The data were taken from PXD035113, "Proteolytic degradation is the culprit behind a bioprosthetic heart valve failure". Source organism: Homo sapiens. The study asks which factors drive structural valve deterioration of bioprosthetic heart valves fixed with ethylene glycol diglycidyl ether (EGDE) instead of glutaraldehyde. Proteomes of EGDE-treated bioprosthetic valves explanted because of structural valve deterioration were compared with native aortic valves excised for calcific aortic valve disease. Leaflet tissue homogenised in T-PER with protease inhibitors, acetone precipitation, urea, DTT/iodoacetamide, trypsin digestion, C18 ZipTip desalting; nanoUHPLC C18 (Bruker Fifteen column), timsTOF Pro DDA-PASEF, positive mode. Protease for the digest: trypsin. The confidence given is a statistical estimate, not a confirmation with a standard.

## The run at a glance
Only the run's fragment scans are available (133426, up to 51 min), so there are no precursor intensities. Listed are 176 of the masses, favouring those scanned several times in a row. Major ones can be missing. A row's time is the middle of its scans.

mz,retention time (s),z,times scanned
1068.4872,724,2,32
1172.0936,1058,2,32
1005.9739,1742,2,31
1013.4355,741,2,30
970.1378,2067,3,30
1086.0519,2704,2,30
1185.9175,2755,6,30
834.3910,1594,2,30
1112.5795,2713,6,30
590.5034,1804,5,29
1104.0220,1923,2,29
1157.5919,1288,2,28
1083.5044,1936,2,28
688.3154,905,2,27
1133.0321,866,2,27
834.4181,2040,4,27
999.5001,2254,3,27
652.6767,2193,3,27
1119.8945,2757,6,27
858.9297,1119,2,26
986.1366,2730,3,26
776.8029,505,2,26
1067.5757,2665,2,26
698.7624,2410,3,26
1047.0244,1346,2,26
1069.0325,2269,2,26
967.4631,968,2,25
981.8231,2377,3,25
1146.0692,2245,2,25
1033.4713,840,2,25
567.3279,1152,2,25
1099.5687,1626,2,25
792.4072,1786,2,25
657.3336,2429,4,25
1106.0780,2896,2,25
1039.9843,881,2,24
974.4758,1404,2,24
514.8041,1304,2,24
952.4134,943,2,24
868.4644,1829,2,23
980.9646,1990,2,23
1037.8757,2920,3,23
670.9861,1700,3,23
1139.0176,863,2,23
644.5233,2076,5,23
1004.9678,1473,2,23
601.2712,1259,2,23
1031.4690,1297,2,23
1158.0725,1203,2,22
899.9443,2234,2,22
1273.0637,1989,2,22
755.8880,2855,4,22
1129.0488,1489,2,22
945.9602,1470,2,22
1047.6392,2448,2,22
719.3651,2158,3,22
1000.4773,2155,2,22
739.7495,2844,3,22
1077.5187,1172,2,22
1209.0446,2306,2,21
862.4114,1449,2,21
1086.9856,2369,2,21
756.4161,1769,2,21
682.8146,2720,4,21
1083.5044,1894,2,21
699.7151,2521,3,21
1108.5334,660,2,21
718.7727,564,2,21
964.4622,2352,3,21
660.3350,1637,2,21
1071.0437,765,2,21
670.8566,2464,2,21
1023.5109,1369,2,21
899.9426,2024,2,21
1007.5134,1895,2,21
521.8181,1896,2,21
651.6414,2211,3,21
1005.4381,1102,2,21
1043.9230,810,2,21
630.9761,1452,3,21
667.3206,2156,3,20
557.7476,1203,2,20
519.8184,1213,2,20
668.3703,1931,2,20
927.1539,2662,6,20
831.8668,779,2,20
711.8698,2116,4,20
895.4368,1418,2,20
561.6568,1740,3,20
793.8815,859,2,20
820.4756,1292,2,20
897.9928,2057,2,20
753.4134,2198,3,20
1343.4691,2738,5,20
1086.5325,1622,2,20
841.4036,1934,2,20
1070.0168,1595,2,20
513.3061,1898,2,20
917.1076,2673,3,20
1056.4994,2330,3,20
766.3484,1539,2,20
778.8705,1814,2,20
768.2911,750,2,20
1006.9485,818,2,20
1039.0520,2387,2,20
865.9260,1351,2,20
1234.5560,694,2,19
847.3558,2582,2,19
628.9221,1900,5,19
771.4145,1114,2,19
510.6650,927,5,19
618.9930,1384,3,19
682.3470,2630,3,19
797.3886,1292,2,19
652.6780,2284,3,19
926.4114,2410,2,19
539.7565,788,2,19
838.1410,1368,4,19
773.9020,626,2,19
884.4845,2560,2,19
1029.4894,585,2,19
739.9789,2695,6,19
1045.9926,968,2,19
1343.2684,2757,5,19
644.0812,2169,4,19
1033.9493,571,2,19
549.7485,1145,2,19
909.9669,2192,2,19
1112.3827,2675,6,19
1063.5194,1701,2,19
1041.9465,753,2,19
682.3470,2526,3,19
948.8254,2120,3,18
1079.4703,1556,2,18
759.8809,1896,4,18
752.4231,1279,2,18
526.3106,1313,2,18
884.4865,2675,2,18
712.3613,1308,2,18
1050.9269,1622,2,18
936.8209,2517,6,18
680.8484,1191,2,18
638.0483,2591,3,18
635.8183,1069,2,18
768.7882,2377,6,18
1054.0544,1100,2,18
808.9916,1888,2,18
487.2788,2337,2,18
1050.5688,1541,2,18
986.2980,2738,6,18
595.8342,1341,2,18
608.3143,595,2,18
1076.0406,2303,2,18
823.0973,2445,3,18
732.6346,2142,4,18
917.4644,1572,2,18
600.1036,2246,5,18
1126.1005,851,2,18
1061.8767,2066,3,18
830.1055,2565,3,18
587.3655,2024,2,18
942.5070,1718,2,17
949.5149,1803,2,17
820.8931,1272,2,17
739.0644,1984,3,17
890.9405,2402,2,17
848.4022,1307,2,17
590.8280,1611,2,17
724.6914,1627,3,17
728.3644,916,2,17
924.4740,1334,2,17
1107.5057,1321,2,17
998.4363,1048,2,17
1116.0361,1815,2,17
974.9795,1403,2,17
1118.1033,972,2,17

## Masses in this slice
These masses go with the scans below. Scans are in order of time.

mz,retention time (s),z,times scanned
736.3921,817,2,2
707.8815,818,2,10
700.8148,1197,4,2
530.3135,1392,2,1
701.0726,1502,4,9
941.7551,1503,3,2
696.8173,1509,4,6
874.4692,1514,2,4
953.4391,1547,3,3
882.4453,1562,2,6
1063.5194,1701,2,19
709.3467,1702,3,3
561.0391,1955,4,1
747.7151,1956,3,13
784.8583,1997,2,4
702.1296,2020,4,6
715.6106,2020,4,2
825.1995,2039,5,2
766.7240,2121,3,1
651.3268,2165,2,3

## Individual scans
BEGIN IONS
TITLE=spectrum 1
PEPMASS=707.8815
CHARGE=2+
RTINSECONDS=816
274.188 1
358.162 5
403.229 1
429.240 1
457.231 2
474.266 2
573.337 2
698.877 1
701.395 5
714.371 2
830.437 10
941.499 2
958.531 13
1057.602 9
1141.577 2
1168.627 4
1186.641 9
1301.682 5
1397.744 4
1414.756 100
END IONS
Peak annotations:
ion	m/z
y2	274.188
y3	403.229
y4	474.266
y5	573.337
y6	701.395
y7	830.437
y8	958.531
y9	1057.602
y10	1186.641
y11	1301.682
b3	358.162
b4	457.231
b6	714.371
b8	941.499
b10	1141.577
y10-H2O	1168.627
precursor-H2O++	698.877
precursor	1414.756
Suggested sequence: LDEVKEQVAEVR (0.99)

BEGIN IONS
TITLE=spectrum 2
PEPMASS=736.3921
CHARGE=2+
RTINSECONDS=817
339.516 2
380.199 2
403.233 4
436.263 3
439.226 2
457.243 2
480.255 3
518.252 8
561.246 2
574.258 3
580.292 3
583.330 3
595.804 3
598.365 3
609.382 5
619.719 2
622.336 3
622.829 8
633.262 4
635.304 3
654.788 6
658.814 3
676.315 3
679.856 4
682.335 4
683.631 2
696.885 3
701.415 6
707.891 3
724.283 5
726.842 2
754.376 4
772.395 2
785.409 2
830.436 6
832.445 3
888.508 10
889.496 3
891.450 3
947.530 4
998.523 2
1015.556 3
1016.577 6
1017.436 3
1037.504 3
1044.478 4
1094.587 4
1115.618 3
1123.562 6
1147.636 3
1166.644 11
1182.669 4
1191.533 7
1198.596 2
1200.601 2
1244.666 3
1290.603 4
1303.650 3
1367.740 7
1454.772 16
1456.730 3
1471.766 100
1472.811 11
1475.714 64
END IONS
Peak annotations:
ion	m/z
y3	403.233
y7	830.436
y8	1015.556
y10++	622.336
y11++	679.856
b8	998.523
b10	1198.596
y4-NH3	457.243
b4-H2O	439.226
b6-NH3	754.376
Suggested sequence: LDEVK(cam)EQVAEVR (0.40)

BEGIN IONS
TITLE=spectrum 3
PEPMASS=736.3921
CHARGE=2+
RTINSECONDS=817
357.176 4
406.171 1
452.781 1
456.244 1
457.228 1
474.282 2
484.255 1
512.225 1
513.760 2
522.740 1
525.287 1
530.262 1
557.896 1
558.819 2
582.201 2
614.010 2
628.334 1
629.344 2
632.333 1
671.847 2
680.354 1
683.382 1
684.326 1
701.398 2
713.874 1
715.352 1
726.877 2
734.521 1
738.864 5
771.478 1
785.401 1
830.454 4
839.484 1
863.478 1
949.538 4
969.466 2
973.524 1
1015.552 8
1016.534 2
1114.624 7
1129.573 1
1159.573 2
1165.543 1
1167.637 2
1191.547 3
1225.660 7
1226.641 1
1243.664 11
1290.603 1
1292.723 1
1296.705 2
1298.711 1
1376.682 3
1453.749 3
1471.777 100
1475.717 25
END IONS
Peak annotations:
ion	m/z
y6	701.398
y8	1015.552
y9	1114.624
y10	1243.664
b4	457.228
y6-H2O	683.382
y10-H2O	1225.660
y10-NH3	1226.641
precursor	1471.777
Suggested sequence: LDEVK(cam)EQVAEVR (0.25); or LDEVKE(cam)QVAEVR (0.15)
Too few site-determining ions to place the modification firmly.

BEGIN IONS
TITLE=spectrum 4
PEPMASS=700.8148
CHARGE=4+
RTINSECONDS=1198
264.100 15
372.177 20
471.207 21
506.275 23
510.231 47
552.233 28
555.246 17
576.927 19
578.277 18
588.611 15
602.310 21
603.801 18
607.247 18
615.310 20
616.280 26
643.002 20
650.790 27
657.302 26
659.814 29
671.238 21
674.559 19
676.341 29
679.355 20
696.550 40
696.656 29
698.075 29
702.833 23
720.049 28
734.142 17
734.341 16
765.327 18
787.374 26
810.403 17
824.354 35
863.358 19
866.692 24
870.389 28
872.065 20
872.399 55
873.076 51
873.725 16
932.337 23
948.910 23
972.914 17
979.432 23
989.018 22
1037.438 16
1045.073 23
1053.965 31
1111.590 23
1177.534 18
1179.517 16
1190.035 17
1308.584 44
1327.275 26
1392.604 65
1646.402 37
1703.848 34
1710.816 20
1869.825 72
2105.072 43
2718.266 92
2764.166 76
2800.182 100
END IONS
Peak annotations: none
Suggested sequence: no peptide assigned

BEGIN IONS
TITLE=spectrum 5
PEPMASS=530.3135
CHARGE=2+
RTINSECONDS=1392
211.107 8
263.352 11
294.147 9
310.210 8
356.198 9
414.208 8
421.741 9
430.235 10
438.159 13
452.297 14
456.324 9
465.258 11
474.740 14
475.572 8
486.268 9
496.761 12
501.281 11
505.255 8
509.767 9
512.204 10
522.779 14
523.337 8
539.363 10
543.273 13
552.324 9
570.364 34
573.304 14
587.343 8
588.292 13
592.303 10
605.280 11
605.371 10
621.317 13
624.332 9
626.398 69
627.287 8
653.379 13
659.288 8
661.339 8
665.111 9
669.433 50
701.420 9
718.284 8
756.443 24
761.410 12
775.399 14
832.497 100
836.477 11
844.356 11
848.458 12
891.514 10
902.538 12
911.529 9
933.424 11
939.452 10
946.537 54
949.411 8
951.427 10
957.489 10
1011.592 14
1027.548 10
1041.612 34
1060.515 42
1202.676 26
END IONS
Peak annotations:
ion	m/z
y4	456.324
y5	570.364
y6	669.433
y7	832.497
y8	946.537
y8-NH3++	465.258
b2-NH3	211.107
Suggested sequence: INYVNPVIK (0.99)

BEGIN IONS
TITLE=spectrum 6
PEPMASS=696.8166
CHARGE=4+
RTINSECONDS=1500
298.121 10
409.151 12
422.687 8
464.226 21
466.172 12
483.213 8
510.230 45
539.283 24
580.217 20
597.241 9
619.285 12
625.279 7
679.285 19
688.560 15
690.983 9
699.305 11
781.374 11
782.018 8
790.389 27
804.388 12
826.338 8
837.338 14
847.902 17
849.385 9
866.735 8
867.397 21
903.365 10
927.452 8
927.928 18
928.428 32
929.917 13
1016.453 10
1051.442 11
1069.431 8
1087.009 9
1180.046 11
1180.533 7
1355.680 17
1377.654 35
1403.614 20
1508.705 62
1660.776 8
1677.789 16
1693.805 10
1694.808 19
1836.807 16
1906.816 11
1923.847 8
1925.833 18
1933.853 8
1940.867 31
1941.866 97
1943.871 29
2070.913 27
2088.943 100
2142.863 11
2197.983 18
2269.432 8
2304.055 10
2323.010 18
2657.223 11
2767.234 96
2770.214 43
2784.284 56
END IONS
Peak annotations:
ion	m/z
y4	539.283
y6	790.389
y7	927.452
y7++	464.226
y11	1377.654
y12	1508.705
y13++	804.388
y14	1694.808
y14++	847.902
y15++	927.928
y16	1941.866
y17	2088.943
y20++	1180.046
y22+++	866.735
b2	298.121
b5	597.241
b14++	837.338
y14-NH3	1677.789
y15-H2O	1836.807
y16-H2O	1923.847
y17-H2O	2070.913
b3-NH3	409.151
b4-NH3	466.172
b5-NH3	580.217
b6-NH3	679.285
b7-NH3	826.338
y15++ isotope	928.428
Suggested sequence: WQ(-nh3)QGNVFSC(cam)SVMHEALHNHYTQK (0.35); or WQQ(-nh3)GNVFSC(cam)SVMHEALHNHYTQK (0.35)
Too few site-determining ions to place the modification firmly.

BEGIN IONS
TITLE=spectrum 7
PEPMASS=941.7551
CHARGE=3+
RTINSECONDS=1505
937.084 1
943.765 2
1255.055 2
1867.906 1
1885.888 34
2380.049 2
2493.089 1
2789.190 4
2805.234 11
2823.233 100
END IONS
Peak annotations:
ion	m/z
y21++	1255.055
precursor	2823.233
Suggested sequence: WQQGNVFSC(cam)SVMHEALHNHYTQK plus a sodium ion in place of a proton (+21.982 Da), site not determined (0.40)

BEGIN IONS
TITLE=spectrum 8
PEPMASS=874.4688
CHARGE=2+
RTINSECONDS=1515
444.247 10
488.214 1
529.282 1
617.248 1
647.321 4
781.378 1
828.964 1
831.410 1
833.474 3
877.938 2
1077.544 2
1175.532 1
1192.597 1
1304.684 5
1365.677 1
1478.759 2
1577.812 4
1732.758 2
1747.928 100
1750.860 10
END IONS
Peak annotations:
ion	m/z
y4	444.247
y7	833.474
y9	1077.544
y11	1365.677
y12	1478.759
y13	1577.812
b11	1304.684
precursor	1747.928
Suggested sequence: VAVLC(cam)KEN(deam)YLLPEAK (0.85)

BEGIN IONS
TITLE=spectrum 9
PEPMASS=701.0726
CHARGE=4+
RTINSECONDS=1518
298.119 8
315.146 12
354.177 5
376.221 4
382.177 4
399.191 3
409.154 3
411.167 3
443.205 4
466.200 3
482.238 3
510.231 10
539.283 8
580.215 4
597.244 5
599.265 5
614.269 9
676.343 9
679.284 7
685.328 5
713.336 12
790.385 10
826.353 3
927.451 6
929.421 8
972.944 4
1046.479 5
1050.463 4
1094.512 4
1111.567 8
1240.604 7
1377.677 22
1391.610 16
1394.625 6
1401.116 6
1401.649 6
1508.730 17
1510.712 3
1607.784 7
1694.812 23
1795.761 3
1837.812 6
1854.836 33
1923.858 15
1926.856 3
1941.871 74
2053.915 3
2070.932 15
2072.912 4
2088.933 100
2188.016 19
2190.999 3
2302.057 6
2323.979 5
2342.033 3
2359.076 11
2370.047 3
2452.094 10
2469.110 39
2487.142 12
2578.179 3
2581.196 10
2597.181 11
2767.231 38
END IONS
Peak annotations:
ion	m/z
y3	376.221
y4	539.283
y5	676.343
y6	790.385
y7	927.451
y9	1111.567
y10	1240.604
y11	1377.677
y13	1607.784
y14	1694.812
y15	1854.836
y16	1941.871
y17	2088.933
y18	2188.016
y18++	1094.512
y19	2302.057
y20	2359.076
y21	2487.142
b2	315.146
b3	443.205
b5	614.269
b6	713.336
y15-NH3	1837.812
y16-H2O	1923.858
y17-H2O	2070.932
y20-NH3	2342.033
y21-H2O	2469.110
y22-H2O	2597.181
b2-NH3	298.119
b5-NH3	597.244
b8-H2O	929.421
Suggested sequence: WQQGNVFSC(cam)SVMHEALHNHYTQK (0.99)

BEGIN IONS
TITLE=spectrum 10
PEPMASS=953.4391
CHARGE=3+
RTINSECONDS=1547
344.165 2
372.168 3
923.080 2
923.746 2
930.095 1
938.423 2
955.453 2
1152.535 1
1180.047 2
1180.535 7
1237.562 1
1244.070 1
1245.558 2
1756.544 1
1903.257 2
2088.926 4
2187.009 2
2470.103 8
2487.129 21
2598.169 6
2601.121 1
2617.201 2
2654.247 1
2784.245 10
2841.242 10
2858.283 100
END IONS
Peak annotations:
ion	m/z
y17	2088.926
y20++	1180.047
y21	2487.129
y21++	1244.070
b2	372.168
y21-NH3	2470.103
y22-NH3	2598.169
precursor	2858.283
Suggested sequence: (cam)-WQQGNVFSC(cam)SVMHEALHNHYTQK (0.35)

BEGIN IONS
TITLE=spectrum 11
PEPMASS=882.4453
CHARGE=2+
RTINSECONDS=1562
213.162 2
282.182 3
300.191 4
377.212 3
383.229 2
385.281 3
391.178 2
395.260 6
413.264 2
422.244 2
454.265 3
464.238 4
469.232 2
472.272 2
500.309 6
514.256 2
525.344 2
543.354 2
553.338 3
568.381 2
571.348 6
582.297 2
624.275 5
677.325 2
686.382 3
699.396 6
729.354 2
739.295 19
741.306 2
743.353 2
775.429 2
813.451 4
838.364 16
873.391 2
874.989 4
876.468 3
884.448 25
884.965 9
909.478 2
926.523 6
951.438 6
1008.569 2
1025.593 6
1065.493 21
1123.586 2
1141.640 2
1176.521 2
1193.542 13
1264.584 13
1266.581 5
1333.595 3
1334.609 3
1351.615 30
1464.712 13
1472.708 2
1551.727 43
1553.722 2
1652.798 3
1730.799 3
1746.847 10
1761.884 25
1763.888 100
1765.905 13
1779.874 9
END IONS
Peak annotations:
ion	m/z
y4	464.238
y5	624.275
y6	739.295
y7	838.364
y8	951.438
y9	1065.493
y10	1193.542
y11	1264.584
y12	1351.615
y13	1464.712
y14	1551.727
b2	213.162
b3	300.191
b5	500.309
b6	571.348
b7	699.396
b8	813.451
b9	926.523
b10	1025.593
y10-NH3	1176.521
y12-H2O	1333.595
y12-NH3	1334.609
b3-H2O	282.182
b4-H2O	395.260
b6-H2O	553.338
b10-NH3	1008.569
b11-NH3	1123.586
a6	543.354
precursor	1763.888
Suggested sequence: LVSLSAQNLVDC(cam)STEK (0.99)

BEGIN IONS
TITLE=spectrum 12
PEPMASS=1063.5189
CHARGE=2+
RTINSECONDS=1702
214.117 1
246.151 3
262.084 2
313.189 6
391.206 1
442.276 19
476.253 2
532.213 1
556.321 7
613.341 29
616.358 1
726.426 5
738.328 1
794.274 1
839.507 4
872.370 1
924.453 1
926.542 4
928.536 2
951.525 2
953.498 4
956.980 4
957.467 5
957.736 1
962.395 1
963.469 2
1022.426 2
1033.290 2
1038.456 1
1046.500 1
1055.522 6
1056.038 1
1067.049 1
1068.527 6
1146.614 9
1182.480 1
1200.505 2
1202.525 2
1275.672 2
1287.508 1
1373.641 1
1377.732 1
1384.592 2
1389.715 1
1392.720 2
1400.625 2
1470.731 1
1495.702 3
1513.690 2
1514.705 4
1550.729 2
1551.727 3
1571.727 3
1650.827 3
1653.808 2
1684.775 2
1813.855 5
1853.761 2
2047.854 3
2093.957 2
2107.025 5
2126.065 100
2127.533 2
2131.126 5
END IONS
Peak annotations:
ion	m/z
y4	442.276
y5	556.321
y6	613.341
y7	726.426
y8	839.507
y9	926.542
y11	1146.614
y12	1275.672
y13	1389.715
y16	1813.855
y17++	956.980
b2	214.117
b3	313.189
b4	476.253
b10	1200.505
b11	1287.508
b12	1400.625
b13	1513.690
b15	1684.775
b8-H2O	962.395
b10-H2O	1182.480
b13-H2O	1495.702
Suggested sequence: NVVYTC(cam)NEGYSLIGNPVAR (0.99)

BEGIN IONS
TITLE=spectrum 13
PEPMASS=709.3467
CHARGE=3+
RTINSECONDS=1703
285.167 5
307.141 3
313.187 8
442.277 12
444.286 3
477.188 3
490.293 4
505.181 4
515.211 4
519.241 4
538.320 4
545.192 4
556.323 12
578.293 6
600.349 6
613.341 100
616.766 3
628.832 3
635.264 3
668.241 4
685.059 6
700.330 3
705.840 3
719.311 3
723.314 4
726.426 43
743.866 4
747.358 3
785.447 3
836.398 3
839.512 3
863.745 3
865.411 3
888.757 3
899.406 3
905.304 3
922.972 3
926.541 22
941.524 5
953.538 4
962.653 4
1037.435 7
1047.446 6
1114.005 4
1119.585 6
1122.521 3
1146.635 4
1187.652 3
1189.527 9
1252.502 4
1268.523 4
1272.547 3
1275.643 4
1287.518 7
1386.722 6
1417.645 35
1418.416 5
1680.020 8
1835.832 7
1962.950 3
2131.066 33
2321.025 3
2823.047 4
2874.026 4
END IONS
The same neutral mass as scan 12, at another charge and at about the same time. Recurring here: that scan's b3, y4, y5, y6, y7, y8, y9 and y11.
Peak annotations:
ion	m/z
y4	442.277
y5	556.323
y6	613.341
y7	726.426
y8	839.512
y9	926.541
y11	1146.635
b3	313.187
b9	1037.435
b6-H2O	719.311
Suggested sequence: NVVYTC(cam)NEGYSLIGNPVAR (0.99)

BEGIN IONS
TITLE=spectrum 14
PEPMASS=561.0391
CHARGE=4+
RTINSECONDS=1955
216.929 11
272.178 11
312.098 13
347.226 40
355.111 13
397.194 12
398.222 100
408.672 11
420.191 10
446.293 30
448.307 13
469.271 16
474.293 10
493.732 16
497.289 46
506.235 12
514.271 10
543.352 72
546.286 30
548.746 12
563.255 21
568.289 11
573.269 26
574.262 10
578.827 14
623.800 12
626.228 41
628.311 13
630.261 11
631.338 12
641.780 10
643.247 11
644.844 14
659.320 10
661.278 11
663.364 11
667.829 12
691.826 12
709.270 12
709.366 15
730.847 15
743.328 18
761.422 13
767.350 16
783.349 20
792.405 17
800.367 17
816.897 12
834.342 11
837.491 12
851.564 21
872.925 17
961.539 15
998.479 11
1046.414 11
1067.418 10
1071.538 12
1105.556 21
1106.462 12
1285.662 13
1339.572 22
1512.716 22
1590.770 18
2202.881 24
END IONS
Peak annotations:
ion	m/z
y3	347.226
y4	446.293
y5	543.352
y5++	272.178
y9	961.539
y16++	872.925
b3	398.222
b4	497.289
b6	709.366
b14++	800.367
b7-H2O	792.405
Suggested sequence: FLHVPDTFEGHFDGVPVISK (0.90)

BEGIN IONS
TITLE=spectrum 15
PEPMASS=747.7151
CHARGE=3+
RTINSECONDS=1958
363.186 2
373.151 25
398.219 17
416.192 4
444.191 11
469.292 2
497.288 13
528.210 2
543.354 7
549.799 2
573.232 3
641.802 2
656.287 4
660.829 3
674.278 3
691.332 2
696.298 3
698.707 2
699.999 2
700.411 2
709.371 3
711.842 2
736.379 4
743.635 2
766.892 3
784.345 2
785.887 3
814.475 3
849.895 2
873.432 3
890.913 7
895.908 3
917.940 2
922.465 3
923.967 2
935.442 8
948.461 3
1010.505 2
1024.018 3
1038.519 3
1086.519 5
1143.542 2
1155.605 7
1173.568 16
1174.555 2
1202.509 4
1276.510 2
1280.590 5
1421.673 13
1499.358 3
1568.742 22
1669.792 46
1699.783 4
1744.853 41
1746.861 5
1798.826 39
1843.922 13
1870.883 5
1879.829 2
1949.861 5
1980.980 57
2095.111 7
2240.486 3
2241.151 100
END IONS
The same neutral mass as scan 14, in a different charge state and at about the same time. Shared peaks include that scan's b3, b4, b6 and y5.
Peak annotations:
ion	m/z
y5	543.354
y8	814.475
y10++	549.799
y11	1155.605
y14++	766.892
y16	1744.853
y17	1843.922
y17++	922.465
y18	1980.980
b3	398.219
b4	497.288
b6	709.371
b9	1086.519
b10	1143.542
b11	1280.590
b15++	849.895
y19-H2O++	1038.519
a4	469.292
Suggested sequence: FLHVPDTFEGHFDGVPVISK (0.90)

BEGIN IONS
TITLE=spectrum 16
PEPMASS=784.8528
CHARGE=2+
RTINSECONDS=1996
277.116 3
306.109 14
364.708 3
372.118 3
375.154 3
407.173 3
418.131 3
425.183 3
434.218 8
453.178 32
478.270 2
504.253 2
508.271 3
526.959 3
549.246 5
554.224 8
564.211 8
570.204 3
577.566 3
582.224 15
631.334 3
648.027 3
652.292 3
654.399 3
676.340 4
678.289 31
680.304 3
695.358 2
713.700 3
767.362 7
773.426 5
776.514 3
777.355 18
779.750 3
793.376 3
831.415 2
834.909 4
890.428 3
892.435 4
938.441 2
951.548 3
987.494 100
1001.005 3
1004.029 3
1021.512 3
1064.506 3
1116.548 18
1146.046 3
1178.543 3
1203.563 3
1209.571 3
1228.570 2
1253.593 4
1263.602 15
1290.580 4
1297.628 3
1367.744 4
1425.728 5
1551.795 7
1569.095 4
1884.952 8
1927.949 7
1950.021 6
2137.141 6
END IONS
Peak annotations:
ion	m/z
y3	434.218
y4	549.246
y5	678.289
y6	777.355
y8	987.494
y9	1116.548
y10	1263.602
b2	306.109
b3	453.178
b4	582.224
b4-H2O	564.211
a3	425.183
a4	554.224
Suggested sequence: SW(diox)FEPLVEDMQR (0.90)

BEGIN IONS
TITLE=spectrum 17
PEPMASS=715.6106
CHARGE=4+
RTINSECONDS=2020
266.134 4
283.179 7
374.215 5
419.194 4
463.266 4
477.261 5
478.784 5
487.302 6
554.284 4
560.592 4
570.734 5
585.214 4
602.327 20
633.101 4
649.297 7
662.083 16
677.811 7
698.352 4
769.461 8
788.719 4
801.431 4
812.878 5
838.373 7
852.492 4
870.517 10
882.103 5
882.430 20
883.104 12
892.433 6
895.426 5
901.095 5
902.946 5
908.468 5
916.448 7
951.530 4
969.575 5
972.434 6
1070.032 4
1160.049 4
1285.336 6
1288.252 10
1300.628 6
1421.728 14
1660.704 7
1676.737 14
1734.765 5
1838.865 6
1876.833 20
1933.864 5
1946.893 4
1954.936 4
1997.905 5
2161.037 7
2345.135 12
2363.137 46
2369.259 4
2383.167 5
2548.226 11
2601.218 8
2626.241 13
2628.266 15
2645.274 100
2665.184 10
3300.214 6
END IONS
Peak annotations:
ion	m/z
y3	374.215
y4	487.302
y5	602.327
y14	1676.737
y16	1876.833
y20	2363.137
y22	2548.226
y23	2645.274
y23+++	882.430
y23++++	662.083
b8	870.517
y20-H2O	2345.135
y23-NH3	2628.266
b8-H2O	852.492
internal PGK	283.179
Suggested sequence: ITPGKPYILTVPGHLDEM(ox)QLDIQAR plus a calcium ion in place of two protons (+37.947 Da), site not determined (0.25); or ITPGKPYILTVP(ox)GHLDEMQLDIQAR plus a calcium ion in place of two protons (+37.947 Da), site not determined (0.15)
Too few site-determining ions to place the modification firmly.

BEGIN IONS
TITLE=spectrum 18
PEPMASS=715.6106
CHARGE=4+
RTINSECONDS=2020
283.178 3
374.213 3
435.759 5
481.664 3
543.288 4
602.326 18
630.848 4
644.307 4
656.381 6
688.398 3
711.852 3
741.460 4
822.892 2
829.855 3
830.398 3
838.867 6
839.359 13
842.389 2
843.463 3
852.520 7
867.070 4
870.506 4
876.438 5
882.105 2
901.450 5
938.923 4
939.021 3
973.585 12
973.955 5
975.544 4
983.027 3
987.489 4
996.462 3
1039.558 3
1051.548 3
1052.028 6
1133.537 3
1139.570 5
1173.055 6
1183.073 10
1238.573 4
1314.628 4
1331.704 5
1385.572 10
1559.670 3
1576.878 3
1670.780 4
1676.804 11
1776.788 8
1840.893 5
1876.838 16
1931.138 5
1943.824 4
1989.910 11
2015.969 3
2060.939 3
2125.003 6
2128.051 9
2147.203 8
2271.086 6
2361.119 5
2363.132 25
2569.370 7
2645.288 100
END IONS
Peak annotations:
ion	m/z
y3	374.213
y5	602.326
y7	843.463
y14++	838.867
y16	1876.838
y16++	938.923
y17	1989.910
y19++	1133.537
y20	2363.132
y23	2645.288
b8	870.506
b8++	435.759
y14-H2O++	829.855
y20-H2O++	1173.055
y23-NH3++	1314.628
internal PGKPY	543.288
Suggested sequence: ITPGKPYILTVPGHLDEM(ox)QLDIQAR plus a calcium ion in place of two protons (+37.947 Da), site not determined (0.20); or ITPGKPYILTVP(ox)GHLDEMQLDIQAR with a calcium ion in place of two protons (+37.947 Da) (unlocalised) (0.15)
Too few site-determining ions to place the modification firmly.

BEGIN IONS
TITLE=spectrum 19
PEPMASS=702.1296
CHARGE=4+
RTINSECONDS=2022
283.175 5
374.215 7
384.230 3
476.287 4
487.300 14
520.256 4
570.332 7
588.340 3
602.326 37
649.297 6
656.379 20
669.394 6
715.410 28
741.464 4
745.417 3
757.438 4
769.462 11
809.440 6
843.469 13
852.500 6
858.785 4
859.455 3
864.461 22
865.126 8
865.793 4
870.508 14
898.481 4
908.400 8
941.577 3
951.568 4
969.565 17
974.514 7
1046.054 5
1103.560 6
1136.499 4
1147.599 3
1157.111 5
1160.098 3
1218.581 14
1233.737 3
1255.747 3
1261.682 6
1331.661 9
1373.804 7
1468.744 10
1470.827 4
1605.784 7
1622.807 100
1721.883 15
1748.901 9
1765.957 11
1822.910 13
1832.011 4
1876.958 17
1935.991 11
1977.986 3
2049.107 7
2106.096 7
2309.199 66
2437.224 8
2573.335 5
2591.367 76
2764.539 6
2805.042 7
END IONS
Peak annotations:
ion	m/z
y3	374.215
y4	487.300
y5	602.326
y6	715.410
y7	843.469
y8	974.514
y9	1103.560
y10	1218.581
y11	1331.661
y12	1468.744
y14	1622.807
y15	1721.883
y16	1822.910
y17	1935.991
y18	2049.107
y20	2309.199
y23	2591.367
y23+++	864.461
b8	870.508
b13++	669.394
b17	1832.011
b19++	1046.054
b21++	1160.098
y14-NH3	1605.784
y23-H2O	2573.335
b8-H2O	852.500
internal PGK	283.175
internal PGHLD	520.256
internal PYILT	588.340
internal PGHLDE	649.297
internal PGKPYI	656.379
Suggested sequence: ITPGKPYILTVPGHLDEMQLDIQAR (0.99)

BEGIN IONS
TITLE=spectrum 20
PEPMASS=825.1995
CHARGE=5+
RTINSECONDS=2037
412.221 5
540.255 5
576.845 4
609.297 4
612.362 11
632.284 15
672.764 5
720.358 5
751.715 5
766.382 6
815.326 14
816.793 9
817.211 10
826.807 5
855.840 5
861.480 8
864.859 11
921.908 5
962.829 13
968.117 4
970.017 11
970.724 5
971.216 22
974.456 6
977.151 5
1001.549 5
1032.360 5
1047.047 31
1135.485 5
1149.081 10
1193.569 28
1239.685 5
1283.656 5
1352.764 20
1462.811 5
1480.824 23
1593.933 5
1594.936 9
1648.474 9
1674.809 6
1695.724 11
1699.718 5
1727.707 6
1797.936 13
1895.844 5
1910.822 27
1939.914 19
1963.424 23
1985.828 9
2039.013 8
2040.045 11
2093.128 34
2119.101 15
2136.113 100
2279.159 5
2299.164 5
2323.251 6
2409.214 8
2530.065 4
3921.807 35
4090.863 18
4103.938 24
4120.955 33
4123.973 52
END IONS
Peak annotations:
ion	m/z
y9++	576.845
y10++	612.362
y11	1352.764
y12	1480.824
y13	1593.933
y14++	861.480
y16++	970.017
y17	2040.045
y19++	1149.081
y19+++	766.382
y22++	1283.656
b4	412.221
b19	1985.828
y12-H2O	1462.811
y18-H2O	2119.101
y19-H2O	2279.159
y29-NH3++	1674.809
b17-NH3	1695.724
y13 isotope	1594.936
Suggested sequence: KAPDAGGC(cam)LHADPDLGVLC(cam)PTGC(cam)QLQEALLQQERPIR with a calcium ion in place of two protons (+37.947 Da) (unlocalised) (0.40)

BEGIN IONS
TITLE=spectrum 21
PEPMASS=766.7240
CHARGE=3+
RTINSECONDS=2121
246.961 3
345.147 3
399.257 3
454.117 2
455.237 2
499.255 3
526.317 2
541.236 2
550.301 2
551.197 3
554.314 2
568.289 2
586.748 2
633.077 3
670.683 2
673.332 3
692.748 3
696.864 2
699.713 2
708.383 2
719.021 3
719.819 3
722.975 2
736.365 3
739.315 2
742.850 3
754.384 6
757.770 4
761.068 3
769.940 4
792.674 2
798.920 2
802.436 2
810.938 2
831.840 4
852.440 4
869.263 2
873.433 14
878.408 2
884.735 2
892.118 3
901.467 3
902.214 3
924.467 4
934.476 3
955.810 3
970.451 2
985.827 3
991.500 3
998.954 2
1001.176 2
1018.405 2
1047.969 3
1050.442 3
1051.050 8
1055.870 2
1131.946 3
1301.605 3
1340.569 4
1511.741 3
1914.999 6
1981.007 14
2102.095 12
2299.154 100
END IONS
Peak annotations:
ion	m/z
b3	455.237
b4	554.314
b12++	742.850
b15++	878.408
y5-NH3	526.317
Suggested sequence: FLH(cam)VPDTFEGHFDGVPVISK (0.20); or (cam)-FLHVPDTFEGHFDGVPVISK (0.15)
Too few site-determining ions to place the modification firmly.

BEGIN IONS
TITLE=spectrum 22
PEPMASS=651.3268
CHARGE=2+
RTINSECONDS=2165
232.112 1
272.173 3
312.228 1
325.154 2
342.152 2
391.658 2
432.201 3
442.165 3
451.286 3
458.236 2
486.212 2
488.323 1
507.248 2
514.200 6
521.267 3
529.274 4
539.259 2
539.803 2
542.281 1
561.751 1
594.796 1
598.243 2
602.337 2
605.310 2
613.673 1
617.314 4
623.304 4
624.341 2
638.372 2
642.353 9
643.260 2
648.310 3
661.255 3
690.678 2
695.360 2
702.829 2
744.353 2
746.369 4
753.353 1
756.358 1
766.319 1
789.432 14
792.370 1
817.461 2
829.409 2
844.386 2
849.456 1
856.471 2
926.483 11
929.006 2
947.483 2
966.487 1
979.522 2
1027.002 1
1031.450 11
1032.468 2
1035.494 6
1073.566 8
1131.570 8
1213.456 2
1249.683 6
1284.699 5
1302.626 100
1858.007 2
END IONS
Peak annotations:
ion	m/z
y2	272.173
y4	458.236
y5	529.274
y6	642.353
y7	789.432
y8	926.483
y9	1073.566
y6-H2O	624.341
b6-NH3	643.260
b7-NH3	756.358
Suggested sequence: GNGFHFLAGEPR (0.99)

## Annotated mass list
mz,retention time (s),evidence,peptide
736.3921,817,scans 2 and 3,LDEVK(cam)EQVAEVR (only a guess)
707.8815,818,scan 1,LDEVKEQVAEVR
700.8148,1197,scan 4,unassigned
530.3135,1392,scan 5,INYVNPVIK
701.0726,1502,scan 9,WQQGNVFSC(cam)SVMHEALHNHYTQK
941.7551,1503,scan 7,WQQGNVFSC(cam)SVMHEALHNHYTQK with a sodium ion in place of a proton (+21.982 Da); the site is not settled (only a guess)
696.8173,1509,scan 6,WQ(-nh3)QGNVFSC(cam)SVMHEALHNHYTQK (only a guess)
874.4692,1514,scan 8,VAVLC(cam)KEN(deam)YLLPEAK
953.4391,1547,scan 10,(cam)-WQQGNVFSC(cam)SVMHEALHNHYTQK (only a guess)
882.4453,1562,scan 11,LVSLSAQNLVDC(cam)STEK
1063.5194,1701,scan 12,NVVYTC(cam)NEGYSLIGNPVAR
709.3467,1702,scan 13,NVVYTC(cam)NEGYSLIGNPVAR
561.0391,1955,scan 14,FLHVPDTFEGHFDGVPVISK
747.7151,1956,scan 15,FLHVPDTFEGHFDGVPVISK
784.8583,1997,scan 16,SW(diox)FEPLVEDMQR
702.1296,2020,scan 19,ITPGKPYILTVPGHLDEMQLDIQAR
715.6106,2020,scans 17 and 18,ITPGKPYILTVPGHLDEM(ox)QLDIQAR with a calcium ion in place of two protons (+37.947 Da) (unlocalised) (only a guess)
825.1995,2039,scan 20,"KAPDAGGC(cam)LHADPDLGVLC(cam)PTGC(cam)QLQEALLQQERPIR and a calcium ion in place of two protons (+37.947 Da), position not fixed by the fragments (only a guess)"
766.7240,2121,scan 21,FLH(cam)VPDTFEGHFDGVPVISK (only a guess)
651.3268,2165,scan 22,GNGFHFLAGEPR